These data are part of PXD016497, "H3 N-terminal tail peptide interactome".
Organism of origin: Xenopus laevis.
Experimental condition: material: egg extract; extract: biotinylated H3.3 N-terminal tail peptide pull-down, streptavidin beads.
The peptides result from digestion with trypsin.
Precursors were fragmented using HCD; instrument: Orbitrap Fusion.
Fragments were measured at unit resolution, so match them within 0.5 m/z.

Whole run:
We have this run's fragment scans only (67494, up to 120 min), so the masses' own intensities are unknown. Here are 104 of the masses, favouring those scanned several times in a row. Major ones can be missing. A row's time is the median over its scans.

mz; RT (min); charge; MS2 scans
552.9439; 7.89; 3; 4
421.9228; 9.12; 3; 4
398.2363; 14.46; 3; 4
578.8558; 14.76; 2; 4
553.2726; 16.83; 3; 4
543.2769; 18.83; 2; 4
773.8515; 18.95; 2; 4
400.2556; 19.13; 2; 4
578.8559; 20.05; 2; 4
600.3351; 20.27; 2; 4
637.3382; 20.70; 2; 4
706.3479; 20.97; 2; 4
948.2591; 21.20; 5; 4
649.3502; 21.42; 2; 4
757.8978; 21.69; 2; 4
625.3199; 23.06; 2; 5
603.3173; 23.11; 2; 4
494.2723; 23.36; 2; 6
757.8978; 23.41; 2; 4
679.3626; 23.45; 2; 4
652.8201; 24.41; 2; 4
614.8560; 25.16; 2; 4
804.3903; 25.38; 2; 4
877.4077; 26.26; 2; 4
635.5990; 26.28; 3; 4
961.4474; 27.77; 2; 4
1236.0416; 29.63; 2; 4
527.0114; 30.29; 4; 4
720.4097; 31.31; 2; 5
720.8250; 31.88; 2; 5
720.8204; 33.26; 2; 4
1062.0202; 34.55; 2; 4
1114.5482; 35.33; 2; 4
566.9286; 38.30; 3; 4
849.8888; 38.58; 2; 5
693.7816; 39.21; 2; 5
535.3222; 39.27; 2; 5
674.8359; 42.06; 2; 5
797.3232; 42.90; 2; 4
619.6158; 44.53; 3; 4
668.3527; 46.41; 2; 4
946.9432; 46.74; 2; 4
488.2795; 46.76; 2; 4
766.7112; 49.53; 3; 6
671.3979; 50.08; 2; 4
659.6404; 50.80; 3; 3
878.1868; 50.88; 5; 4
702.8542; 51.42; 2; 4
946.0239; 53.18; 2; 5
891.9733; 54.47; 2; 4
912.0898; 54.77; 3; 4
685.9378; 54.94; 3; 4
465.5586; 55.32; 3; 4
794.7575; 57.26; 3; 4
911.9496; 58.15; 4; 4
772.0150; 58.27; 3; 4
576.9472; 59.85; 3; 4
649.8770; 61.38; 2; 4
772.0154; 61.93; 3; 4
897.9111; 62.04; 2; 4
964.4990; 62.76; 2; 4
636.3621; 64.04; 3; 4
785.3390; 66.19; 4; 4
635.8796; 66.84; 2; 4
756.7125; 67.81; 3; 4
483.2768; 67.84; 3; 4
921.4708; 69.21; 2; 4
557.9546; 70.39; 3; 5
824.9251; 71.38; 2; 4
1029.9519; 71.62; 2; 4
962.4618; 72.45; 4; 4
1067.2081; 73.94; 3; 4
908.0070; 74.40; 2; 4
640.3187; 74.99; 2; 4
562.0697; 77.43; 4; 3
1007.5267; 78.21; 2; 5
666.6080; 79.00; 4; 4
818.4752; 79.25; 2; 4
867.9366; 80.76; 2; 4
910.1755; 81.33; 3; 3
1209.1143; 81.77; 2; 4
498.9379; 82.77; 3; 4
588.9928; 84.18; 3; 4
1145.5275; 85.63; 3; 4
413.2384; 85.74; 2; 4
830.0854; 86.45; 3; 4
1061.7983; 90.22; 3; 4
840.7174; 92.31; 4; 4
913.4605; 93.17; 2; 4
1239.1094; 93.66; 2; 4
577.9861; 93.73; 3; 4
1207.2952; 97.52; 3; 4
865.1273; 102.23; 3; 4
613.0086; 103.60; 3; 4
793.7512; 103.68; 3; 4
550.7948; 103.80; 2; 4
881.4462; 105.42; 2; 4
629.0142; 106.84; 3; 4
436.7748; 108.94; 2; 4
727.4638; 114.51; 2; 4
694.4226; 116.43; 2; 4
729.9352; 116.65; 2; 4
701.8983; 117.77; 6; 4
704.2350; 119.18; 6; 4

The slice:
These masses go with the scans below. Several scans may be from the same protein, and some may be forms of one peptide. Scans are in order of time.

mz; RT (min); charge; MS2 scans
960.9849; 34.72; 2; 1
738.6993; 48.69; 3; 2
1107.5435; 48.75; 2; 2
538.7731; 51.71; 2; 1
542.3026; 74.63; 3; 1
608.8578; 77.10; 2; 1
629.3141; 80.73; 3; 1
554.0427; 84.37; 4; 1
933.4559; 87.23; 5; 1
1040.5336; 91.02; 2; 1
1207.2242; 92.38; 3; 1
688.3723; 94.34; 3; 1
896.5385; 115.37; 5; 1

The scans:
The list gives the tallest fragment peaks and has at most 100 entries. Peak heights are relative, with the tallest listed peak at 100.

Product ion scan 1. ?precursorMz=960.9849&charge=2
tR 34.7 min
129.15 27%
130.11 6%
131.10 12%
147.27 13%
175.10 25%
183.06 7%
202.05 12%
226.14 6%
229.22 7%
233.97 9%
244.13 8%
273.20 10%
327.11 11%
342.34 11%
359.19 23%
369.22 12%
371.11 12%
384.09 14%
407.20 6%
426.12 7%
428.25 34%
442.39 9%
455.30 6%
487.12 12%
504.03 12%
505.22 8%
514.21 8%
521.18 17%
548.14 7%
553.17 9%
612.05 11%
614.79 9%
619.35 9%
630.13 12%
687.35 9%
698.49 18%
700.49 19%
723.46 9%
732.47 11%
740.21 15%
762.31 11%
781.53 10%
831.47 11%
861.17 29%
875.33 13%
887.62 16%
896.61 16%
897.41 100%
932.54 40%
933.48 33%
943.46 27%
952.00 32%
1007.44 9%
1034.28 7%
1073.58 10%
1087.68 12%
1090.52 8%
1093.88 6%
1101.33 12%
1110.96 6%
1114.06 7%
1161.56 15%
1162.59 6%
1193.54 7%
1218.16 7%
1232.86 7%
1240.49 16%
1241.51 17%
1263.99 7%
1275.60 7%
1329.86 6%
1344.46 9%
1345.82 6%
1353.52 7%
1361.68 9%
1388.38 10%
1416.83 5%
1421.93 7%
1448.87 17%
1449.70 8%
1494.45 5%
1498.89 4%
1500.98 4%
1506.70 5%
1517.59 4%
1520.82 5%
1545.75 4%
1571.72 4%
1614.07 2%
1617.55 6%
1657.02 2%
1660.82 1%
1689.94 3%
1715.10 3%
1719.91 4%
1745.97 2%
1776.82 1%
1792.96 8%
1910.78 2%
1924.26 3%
Match: SNASLSSLTDNRVAGVSDK
Posterior probability: 0.98
Other contenders: none found
What each peak is: 952.00 is prec-H2O++, 129.15 is y1-H2O, 1448.87 is y14, 1161.56 is y11, 147.27 is y1, 630.13 is b7-NH3, 202.05 is b2, 342.34 is b4-H2O, 831.47 is y8, 732.47 is a8, 1073.58 is b11-NH3, 273.20 is b3, 781.53 is y15++, 1361.68 is y13, 619.35 is a7, 244.13 is y2-H2O, 1090.52 is b11, 1449.70 is y14 13C, 1162.59 is y11 13C, 1345.82 is b13, 455.30 is b5-H2O, 1416.83 is b14, 1719.91 is y17

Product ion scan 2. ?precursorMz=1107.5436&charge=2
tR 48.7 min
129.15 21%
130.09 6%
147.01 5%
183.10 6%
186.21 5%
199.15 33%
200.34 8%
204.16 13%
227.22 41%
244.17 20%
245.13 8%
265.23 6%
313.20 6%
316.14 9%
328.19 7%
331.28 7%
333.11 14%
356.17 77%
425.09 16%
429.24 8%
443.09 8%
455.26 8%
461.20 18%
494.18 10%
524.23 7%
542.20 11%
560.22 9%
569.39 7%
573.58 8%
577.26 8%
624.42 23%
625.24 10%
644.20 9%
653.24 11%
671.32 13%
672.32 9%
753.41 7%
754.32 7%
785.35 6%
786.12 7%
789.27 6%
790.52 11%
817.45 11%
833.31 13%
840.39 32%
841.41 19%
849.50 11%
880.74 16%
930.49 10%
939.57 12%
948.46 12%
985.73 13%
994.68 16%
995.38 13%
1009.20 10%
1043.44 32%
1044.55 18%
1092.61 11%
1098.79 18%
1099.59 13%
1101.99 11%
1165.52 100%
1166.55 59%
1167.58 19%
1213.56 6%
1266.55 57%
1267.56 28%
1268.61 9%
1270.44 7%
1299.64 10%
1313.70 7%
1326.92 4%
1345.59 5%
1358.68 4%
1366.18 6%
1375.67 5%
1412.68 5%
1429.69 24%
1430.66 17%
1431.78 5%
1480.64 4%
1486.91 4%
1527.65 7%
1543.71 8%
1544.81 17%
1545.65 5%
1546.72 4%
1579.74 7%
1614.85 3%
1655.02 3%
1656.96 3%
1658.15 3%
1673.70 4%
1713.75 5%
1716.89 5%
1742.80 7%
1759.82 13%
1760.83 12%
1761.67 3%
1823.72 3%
Match: LLEVSENYTPEVSEYKEGK
Posterior probability: 0.99
Other contenders: none found
What each peak is: 1165.52 is y10, 356.17 is b3, 1166.55 is y10 13C, 1266.55 is y11, 227.22 is b2, 199.15 is a2, 840.39 is y7, 1267.56 is y11 13C, 1429.69 is y12, 624.42 is y5, 129.15 is y1-H2O, 841.41 is y7 13C, 461.20 is y4, 1098.79 is prec-H2O++, 1430.66 is y12 13C, 994.68 is y17++, 333.11 is y3, 204.16 is y2, 671.32 is b6, 1759.82 is y15, 939.57 is y8, 948.46 is b8, 1760.83 is y15 13C, 653.24 is b6-H2O, 542.20 is b5, 930.49 is b8-H2O, 625.24 is y5 13C, 316.14 is y3-NH3, 455.26 is b4, 1543.71 is y13, 753.41 is y6, 1742.80 is y15-NH3, 524.23 is b5-H2O, 328.19 is a3, 785.35 is b7, 147.01 is y1, 186.21 is y2-H2O, 1412.68 is y12-NH3

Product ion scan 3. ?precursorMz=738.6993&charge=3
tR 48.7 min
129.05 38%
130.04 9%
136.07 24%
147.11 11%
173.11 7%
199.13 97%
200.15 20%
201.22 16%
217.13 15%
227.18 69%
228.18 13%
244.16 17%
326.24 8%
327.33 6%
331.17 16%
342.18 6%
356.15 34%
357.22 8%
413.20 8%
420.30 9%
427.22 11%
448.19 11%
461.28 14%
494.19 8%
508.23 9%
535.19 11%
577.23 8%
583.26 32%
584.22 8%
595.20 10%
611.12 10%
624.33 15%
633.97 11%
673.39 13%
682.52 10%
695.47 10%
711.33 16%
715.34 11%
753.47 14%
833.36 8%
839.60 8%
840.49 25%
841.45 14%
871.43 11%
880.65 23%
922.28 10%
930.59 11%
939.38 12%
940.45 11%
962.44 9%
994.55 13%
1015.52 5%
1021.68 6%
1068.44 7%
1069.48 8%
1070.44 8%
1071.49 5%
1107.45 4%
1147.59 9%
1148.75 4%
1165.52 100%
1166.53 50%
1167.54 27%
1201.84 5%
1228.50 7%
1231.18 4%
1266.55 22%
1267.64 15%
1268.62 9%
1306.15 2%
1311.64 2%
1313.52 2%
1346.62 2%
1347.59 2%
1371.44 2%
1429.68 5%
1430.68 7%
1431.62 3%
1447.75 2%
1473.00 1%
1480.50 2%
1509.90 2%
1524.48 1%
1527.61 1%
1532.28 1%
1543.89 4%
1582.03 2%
The same neutral mass as scan 2, in a different charge state and at about the same time. Recurring here: scan 2's y6, y7, y8, y10, y11, y12, y13 and y17++.
Match: LLEVSENYTPEVSEYKEGK
Posterior probability: 0.99
Other contenders: none found
What each peak is: 1165.52 is y10, 199.13 is a2, 227.18 is b2, 1166.53 is y10 13C, 129.05 is y1-H2O, 356.15 is b3, 583.26 is y10++, 840.49 is y7, 136.07 is imm Y, 880.65 is y15++, 1266.55 is y11, 624.33 is y5, 1267.64 is y11 13C, 753.47 is y6, 841.45 is y7 13C, 461.28 is y4, 994.55 is y17++, 939.38 is y8, 871.43 is y15-H2O++, 147.11 is y1, 427.22 is a4, 715.34 is y12++, 535.19 is y9++, 633.97 is y11++, 1147.59 is y10-H2O, 357.22 is b3 13C, 1068.44 is y9, 1429.68 is y12, 1148.75 is y10-H2O 13C, 1543.89 is y13

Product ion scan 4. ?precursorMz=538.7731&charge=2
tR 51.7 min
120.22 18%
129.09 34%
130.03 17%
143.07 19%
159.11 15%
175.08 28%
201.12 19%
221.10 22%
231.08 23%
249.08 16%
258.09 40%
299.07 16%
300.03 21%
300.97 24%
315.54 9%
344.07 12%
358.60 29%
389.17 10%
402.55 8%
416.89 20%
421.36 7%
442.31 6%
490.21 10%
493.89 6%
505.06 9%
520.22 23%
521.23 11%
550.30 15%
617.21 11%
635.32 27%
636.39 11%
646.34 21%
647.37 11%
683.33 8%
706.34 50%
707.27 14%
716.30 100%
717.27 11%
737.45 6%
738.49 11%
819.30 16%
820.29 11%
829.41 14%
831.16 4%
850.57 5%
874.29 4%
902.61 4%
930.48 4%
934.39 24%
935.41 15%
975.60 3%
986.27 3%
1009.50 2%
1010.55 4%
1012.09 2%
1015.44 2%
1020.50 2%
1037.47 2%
Match: AADLADMITR
Posterior probability: 0.99
Other contenders: none found
What each peak is: 706.34 is y6, 258.09 is b3, 175.08 is y1, 635.32 is y5, 934.39 is y8, 520.22 is y4, 143.07 is b2, 819.30 is y7, 935.41 is y8 13C, 707.27 is y6 13C, 636.39 is y5 13C, 521.23 is y4 13C, 389.17 is y3, 442.31 is b5

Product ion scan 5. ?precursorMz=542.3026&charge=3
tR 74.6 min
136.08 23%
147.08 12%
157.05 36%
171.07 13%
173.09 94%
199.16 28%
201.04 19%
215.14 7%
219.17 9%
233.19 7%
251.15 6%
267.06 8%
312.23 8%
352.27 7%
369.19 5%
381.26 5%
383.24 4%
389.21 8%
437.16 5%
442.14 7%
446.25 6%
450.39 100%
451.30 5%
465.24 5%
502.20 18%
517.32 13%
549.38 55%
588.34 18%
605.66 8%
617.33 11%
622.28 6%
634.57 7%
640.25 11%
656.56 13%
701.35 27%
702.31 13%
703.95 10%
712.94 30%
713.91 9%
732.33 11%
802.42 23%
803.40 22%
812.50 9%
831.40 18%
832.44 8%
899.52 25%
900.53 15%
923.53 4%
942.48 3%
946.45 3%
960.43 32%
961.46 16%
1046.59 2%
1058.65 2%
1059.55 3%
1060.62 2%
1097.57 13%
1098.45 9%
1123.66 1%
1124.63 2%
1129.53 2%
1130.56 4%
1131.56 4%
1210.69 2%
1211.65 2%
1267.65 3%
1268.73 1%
Match: SLLTIHEVDDLLTR
Posterior probability: 0.99
Other contenders: none found
What each peak is: 173.09 is a2, 549.38 is y9++, 157.05 is y1-H2O, 960.43 is y8, 712.94 is y12++, 201.04 is b2, 831.40 is y7, 502.20 is y4, 961.46 is y8 13C, 656.56 is y11++, 1097.57 is y9, 617.33 is y5, 732.33 is y6, 703.95 is y12-H2O++, 1098.45 is y9 13C, 832.44 is y7 13C, 605.66 is y10++, 389.21 is y3, 942.48 is y8-H2O, 1210.69 is y10, 1211.65 is y10 13C, 1123.66 is b10

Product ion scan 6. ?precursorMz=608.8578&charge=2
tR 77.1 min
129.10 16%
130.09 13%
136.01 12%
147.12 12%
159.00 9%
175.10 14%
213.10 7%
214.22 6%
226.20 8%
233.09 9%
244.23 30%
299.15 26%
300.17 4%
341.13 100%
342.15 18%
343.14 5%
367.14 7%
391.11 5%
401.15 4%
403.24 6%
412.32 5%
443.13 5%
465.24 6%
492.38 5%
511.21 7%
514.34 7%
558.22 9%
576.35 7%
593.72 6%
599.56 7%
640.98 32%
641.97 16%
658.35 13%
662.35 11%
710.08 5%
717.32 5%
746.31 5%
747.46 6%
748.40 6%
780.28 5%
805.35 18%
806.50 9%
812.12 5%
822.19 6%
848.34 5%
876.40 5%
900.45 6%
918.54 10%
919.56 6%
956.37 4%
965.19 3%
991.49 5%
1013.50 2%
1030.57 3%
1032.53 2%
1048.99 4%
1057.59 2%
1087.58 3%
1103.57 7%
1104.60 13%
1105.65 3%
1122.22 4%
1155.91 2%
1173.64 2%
Match: IGQLFFGLPPK
Posterior probability: 0.99
Other contenders: none found
What each peak is: 341.13 is y3, 244.23 is y2, 299.15 is b3, 805.35 is y7, 129.10 is y1-H2O, 658.35 is y6, 147.12 is y1, 918.54 is y8, 806.50 is y7 13C, 226.20 is y2-H2O, 1103.57 is y10, 511.21 is y5, 403.24 is y7++, 919.56 is y8 13C, 746.31 is b7-NH3, 412.32 is b4, 876.40 is b8

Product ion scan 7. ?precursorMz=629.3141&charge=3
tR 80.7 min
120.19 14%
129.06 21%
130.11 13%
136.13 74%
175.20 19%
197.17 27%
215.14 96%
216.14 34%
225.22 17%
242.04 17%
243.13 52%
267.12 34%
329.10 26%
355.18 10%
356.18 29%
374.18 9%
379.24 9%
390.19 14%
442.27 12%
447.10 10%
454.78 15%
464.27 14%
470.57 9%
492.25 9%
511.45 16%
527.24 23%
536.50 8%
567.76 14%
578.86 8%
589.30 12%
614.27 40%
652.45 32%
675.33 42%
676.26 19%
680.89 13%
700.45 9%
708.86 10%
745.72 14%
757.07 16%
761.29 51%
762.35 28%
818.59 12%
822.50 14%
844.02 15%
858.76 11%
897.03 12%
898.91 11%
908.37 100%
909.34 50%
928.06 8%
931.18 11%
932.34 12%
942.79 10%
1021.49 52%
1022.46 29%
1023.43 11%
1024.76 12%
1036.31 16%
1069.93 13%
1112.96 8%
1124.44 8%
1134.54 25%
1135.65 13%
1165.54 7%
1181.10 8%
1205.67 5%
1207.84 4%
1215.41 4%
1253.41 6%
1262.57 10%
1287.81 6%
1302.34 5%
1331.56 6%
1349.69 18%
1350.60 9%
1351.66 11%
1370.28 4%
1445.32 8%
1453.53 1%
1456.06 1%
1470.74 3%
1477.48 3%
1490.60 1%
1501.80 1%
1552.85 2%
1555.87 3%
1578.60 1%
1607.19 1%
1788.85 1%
Match: ELMYSGALLFFSHSQR
Posterior probability: 0.99
Other contenders: none found
What each peak is: 908.37 is y7, 215.14 is a2, 136.13 is imm Y, 1021.49 is y8, 243.13 is b2, 761.29 is y6, 909.34 is y7 13C, 675.33 is y12++, 614.27 is y5, 1022.46 is y8 13C, 356.18 is b3-H2O, 762.35 is y6 13C, 1134.54 is y9, 527.24 is y4, 175.20 is y1, 1349.69 is y12, 757.07 is y13++, 511.45 is y8++, 454.78 is y7++, 390.19 is y3, 567.76 is y9++, 822.50 is y14++, 120.19 is imm F, 1135.65 is y9 13C, 1262.57 is y11, 374.18 is b3, 379.24 is y9+++, 1350.60 is y12 13C, 1205.67 is y10

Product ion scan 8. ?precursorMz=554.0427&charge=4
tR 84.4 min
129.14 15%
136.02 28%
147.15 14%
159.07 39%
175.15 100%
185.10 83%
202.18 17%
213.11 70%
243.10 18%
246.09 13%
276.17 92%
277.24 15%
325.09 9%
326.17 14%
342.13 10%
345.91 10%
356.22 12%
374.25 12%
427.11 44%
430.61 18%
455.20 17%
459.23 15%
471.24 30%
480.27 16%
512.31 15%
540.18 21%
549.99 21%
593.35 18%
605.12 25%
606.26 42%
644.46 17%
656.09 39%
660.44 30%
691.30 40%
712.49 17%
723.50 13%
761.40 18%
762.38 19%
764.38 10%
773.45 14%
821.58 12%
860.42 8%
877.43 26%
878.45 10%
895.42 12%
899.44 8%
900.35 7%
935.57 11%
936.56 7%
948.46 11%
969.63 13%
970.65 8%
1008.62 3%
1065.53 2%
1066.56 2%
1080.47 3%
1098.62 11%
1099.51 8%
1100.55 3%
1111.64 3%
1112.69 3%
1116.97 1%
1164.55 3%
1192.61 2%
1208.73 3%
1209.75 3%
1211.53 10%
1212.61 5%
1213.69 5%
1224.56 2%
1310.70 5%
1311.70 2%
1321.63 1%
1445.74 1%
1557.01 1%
Match: NSAADLSMLVLESLEKHEVK
Posterior probability: 0.99
Other contenders: none found
What each peak is: 185.10 is b2-NH3, 606.26 is y10++, 656.09 is y11++, 762.38 is a8, 202.18 is b2, 712.49 is y12++, 459.23 is b5, 512.31 is y4, 129.14 is y1-H2O, 773.45 is b8-NH3, 326.17 is b4-H2O, 147.15 is y1, 246.09 is y2, 969.63 is y8, 821.58 is y14++, 1098.62 is y9, 935.57 is y16++, 1211.53 is y10, 1099.51 is y9 13C, 970.65 is y8 13C, 1212.61 is y10 13C, 1310.70 is y11, 1080.47 is y9-H2O, 1311.70 is y11 13C

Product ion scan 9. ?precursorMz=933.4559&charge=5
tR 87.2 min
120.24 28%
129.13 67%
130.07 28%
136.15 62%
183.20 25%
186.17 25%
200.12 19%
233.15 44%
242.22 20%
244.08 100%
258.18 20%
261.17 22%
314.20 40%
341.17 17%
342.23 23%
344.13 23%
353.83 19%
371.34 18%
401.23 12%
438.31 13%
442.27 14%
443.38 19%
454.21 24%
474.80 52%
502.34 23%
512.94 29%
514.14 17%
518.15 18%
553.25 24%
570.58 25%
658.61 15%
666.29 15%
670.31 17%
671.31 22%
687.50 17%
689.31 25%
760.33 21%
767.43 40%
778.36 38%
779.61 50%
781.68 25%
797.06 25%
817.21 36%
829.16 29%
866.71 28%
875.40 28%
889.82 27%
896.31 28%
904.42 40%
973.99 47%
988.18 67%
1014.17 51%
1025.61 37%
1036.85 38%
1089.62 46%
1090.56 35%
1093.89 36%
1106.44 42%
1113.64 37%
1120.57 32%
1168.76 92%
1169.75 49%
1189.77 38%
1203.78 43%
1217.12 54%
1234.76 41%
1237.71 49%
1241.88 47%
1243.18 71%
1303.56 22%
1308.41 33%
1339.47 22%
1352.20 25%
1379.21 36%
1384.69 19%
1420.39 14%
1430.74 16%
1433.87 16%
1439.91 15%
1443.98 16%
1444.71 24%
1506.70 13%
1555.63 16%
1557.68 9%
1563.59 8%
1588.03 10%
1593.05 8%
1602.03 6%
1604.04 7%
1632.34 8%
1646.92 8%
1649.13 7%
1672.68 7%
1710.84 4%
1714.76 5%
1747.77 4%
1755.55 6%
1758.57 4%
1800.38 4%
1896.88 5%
Match: QIEM(ox)EIISQQTMRKPGKFDVVYQSEDGEDIVEYAVPQESK picked at isotope +3
Posterior probability: 0.65
Other contenders: something else - 0.35
What each peak is: 129.13 is y1-H2O, 136.15 is imm Y, 904.42 is y16++ or y8-NH3, 120.24 is imm F, 186.17 is b3++, 689.31 is y12++, 344.13 is y6++, 760.33 is b6, 242.22 is b2, 371.34 is b3, 518.15 is b4, 670.31 is y6-NH3, 687.50 is y6, 1430.74 is b12-H2O or y37+++, 1506.70 is y13, 1563.59 is y14, 1672.68 is y29++, 1714.76 is b14-H2O

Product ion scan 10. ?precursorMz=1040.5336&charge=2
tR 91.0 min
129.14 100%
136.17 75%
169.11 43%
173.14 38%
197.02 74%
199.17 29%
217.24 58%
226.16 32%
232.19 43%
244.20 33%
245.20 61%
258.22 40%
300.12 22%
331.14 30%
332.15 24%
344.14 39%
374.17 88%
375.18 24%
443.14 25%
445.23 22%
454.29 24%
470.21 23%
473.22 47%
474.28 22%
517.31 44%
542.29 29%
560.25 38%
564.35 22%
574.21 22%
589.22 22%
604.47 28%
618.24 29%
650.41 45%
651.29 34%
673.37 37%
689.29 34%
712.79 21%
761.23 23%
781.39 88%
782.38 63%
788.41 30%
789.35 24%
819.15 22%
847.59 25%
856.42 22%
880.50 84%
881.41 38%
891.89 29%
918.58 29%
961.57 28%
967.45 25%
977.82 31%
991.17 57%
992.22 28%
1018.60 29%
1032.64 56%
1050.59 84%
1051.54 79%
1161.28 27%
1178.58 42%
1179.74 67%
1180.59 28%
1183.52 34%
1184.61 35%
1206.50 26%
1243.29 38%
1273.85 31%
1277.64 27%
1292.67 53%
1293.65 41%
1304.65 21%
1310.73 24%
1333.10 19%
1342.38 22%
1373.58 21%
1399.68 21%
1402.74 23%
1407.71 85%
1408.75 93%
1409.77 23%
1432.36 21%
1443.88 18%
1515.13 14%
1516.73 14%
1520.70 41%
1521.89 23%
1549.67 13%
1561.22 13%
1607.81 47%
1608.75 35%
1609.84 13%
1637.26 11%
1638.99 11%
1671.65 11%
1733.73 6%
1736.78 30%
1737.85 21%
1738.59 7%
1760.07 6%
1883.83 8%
Match: VPFESIDNQGIVYTWVGR
Posterior probability: 0.99
Other contenders: none found
What each peak is: 1408.75 is y12 13C, 781.39 is y6, 1407.71 is y12, 1050.59 is y9, 880.50 is y7, 136.17 is imm Y, 197.02 is b2, 991.17 is y17++, 1292.67 is y11, 1607.81 is y14, 473.22 is b4, 517.31 is y4, 169.11 is a2, 232.19 is y2, 1178.58 is y10, 1520.70 is y13, 1293.65 is y11 13C, 344.14 is b3, 881.41 is y7 13C, 560.25 is b5, 673.37 is b6, 1608.75 is y14 13C, 1183.52 is b11-NH3, 788.41 is b7, 331.14 is y3, 1736.78 is y15, 542.29 is b5-H2O, 618.24 is y5, 761.23 is y13++, 1521.89 is y13 13C, 445.23 is a4, 1737.85 is y15 13C, 1883.83 is y16

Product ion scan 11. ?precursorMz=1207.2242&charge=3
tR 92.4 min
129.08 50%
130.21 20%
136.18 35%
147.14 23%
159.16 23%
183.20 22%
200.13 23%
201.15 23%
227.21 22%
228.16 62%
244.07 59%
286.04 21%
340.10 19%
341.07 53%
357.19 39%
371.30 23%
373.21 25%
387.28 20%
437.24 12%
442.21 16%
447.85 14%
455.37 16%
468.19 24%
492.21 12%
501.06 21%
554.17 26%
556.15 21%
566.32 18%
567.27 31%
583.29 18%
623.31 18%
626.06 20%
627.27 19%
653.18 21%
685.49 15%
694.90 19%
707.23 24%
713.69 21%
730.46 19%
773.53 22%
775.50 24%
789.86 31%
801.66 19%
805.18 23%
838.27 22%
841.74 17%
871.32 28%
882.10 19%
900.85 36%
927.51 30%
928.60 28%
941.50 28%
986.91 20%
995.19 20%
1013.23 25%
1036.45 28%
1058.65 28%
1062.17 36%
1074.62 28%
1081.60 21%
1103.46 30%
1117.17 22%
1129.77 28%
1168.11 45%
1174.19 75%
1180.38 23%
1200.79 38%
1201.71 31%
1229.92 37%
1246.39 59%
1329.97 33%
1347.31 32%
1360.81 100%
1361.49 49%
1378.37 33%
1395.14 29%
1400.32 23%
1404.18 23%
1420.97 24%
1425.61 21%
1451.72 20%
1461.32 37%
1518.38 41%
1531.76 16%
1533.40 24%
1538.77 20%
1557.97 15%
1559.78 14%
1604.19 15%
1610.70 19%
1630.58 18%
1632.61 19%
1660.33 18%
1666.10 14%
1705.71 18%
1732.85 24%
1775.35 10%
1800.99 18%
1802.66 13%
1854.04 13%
Match: QVINEGEEPENFFWVGIGAQKPYDEDADYMK picked at isotope +1
Posterior probability: 0.90
Other contenders: none found
What each peak is: 1360.81 is y23++, 228.16 is b2, 1246.39 is y10, 341.07 is b3, 129.08 is y1-H2O, 1518.38 is y26++, 1200.79 is prec-H2O+++, 900.85 is y16++, 136.18 is imm Y, 567.27 is b5-NH3, 871.32 is y7, 159.16 is imm W, 147.14 is y1, 200.13 is a2, 1117.17 is y19++, 556.15 is y4, 1425.61 is y24++, 995.19 is b17++, 1630.58 is y14, 623.31 is b6-H2O, 455.37 is b4, 437.24 is b4-H2O

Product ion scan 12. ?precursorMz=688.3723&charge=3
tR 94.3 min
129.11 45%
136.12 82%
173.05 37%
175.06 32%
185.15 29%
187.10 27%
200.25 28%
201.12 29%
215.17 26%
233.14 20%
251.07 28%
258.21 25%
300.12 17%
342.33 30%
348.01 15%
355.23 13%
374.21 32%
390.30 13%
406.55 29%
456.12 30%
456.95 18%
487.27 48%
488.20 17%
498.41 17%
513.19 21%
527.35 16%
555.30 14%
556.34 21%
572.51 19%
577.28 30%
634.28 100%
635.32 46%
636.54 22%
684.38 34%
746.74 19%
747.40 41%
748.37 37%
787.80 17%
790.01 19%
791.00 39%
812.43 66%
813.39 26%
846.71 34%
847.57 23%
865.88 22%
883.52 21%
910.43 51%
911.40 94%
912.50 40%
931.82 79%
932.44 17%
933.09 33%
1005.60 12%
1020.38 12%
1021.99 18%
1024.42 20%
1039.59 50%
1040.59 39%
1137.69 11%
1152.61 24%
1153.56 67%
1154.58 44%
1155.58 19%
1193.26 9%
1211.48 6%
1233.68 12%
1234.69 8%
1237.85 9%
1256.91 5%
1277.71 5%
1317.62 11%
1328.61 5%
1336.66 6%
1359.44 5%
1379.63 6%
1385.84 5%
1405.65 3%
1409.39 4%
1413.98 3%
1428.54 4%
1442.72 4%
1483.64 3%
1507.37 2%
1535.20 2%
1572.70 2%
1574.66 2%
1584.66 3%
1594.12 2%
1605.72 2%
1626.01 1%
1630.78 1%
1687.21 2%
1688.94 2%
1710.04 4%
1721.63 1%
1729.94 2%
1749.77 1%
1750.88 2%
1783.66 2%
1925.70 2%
Match: RGQNVEQVLEYLFIQAR
Posterior probability: 0.99
Other contenders: none found
What each peak is: 634.28 is y5, 911.40 is b8, 136.12 is imm Y, 1153.56 is b10, 812.43 is b7, 910.43 is y7, 1039.59 is y8, 487.27 is y4, 635.32 is y5 13C, 129.11 is a1, 1154.58 is b10 13C, 747.40 is y6, 912.50 is b8 13C, 1040.59 is y8 13C, 684.38 is b6, 374.21 is y3, 175.06 is y1, 577.28 is b10++ or y9++, 456.12 is b4 or b8++, 406.55 is b7++, 813.39 is b7 13C, 1152.61 is y9, 513.19 is b9++, 1024.42 is b9, 488.20 is y4 13C, 527.35 is a5, 555.30 is b5, 1233.68 is y10-H2O, 1234.69 is y10-H2O 13C, 1379.63 is y11

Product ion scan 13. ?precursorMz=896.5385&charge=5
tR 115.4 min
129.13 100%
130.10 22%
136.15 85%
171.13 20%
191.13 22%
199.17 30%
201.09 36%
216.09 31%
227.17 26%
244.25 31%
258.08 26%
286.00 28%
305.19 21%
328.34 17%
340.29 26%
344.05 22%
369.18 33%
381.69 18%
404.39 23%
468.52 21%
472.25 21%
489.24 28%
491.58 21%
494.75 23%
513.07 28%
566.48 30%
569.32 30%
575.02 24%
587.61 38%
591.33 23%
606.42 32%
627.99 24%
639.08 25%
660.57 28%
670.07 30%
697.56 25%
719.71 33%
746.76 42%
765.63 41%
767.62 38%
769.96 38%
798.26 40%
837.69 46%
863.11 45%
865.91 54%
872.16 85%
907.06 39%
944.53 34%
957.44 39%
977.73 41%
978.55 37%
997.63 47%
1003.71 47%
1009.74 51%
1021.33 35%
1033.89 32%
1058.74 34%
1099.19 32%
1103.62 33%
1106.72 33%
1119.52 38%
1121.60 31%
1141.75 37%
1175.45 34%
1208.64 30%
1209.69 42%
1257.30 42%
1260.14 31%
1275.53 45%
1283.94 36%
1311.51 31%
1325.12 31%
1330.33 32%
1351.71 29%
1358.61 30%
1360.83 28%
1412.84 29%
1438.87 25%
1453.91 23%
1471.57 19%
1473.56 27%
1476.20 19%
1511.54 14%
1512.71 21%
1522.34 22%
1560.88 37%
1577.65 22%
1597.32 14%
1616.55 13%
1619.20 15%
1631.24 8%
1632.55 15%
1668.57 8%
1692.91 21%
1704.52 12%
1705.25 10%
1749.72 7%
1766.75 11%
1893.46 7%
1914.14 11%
Match: no confident match

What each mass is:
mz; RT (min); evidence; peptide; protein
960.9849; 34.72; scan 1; SNASLSSLTDNRVAGVSDK; coil
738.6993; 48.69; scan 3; LLEVSENYTPEVSEYKEGK; coil
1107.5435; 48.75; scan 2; LLEVSENYTPEVSEYKEGK; coil
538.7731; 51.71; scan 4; AADLADMITR; lig3.L
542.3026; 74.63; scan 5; SLLTIHEVDDLLTR; lig3.L
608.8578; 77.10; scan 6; IGQLFFGLPPK; get4-b (or a close relative)
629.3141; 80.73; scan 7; ELMYSGALLFFSHSQR; get4-b
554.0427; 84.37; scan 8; NSAADLSMLVLESLEKHEVK; get4-b (or a close relative)
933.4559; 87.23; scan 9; QIEM(ox)EIISQQTMRKPGKFDVVYQSEDGEDIVEYAVPQESK picked at isotope +3 (uncertain); coil, if the peptide is right
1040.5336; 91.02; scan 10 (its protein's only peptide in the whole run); VPFESIDNQGIVYTWVGR; flii.L (rests on one peptide)
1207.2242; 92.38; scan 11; QVINEGEEPENFFWVGIGAQKPYDEDADYMK picked at isotope +1; -
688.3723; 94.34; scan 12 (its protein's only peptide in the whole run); RGQNVEQVLEYLFIQAR; ubap1.S (rests on one peptide)
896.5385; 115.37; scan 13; unassigned; -

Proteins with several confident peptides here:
- Scans 1, 2 and 3: 2 peptides of Coilin (coil, Q09003). These scans cover residues 327-345 and 446-464 of its 536 residues. Scan 9 may belong here too.
- Scans 4 and 5: 2 peptides of DNA ligase (lig3.L, Q8UVU2). These scans cover residues 335-348 and 601-610 of its 988 residues.
- Scans 6, 7 and 8: 3 peptides of Golgi to ER traffic protein 4 homolog B (get4-b, Q6GLK9). These scans cover residues 62-97 and 277-287 of its 325 residues. 2 of the peptides could also come from a close relative.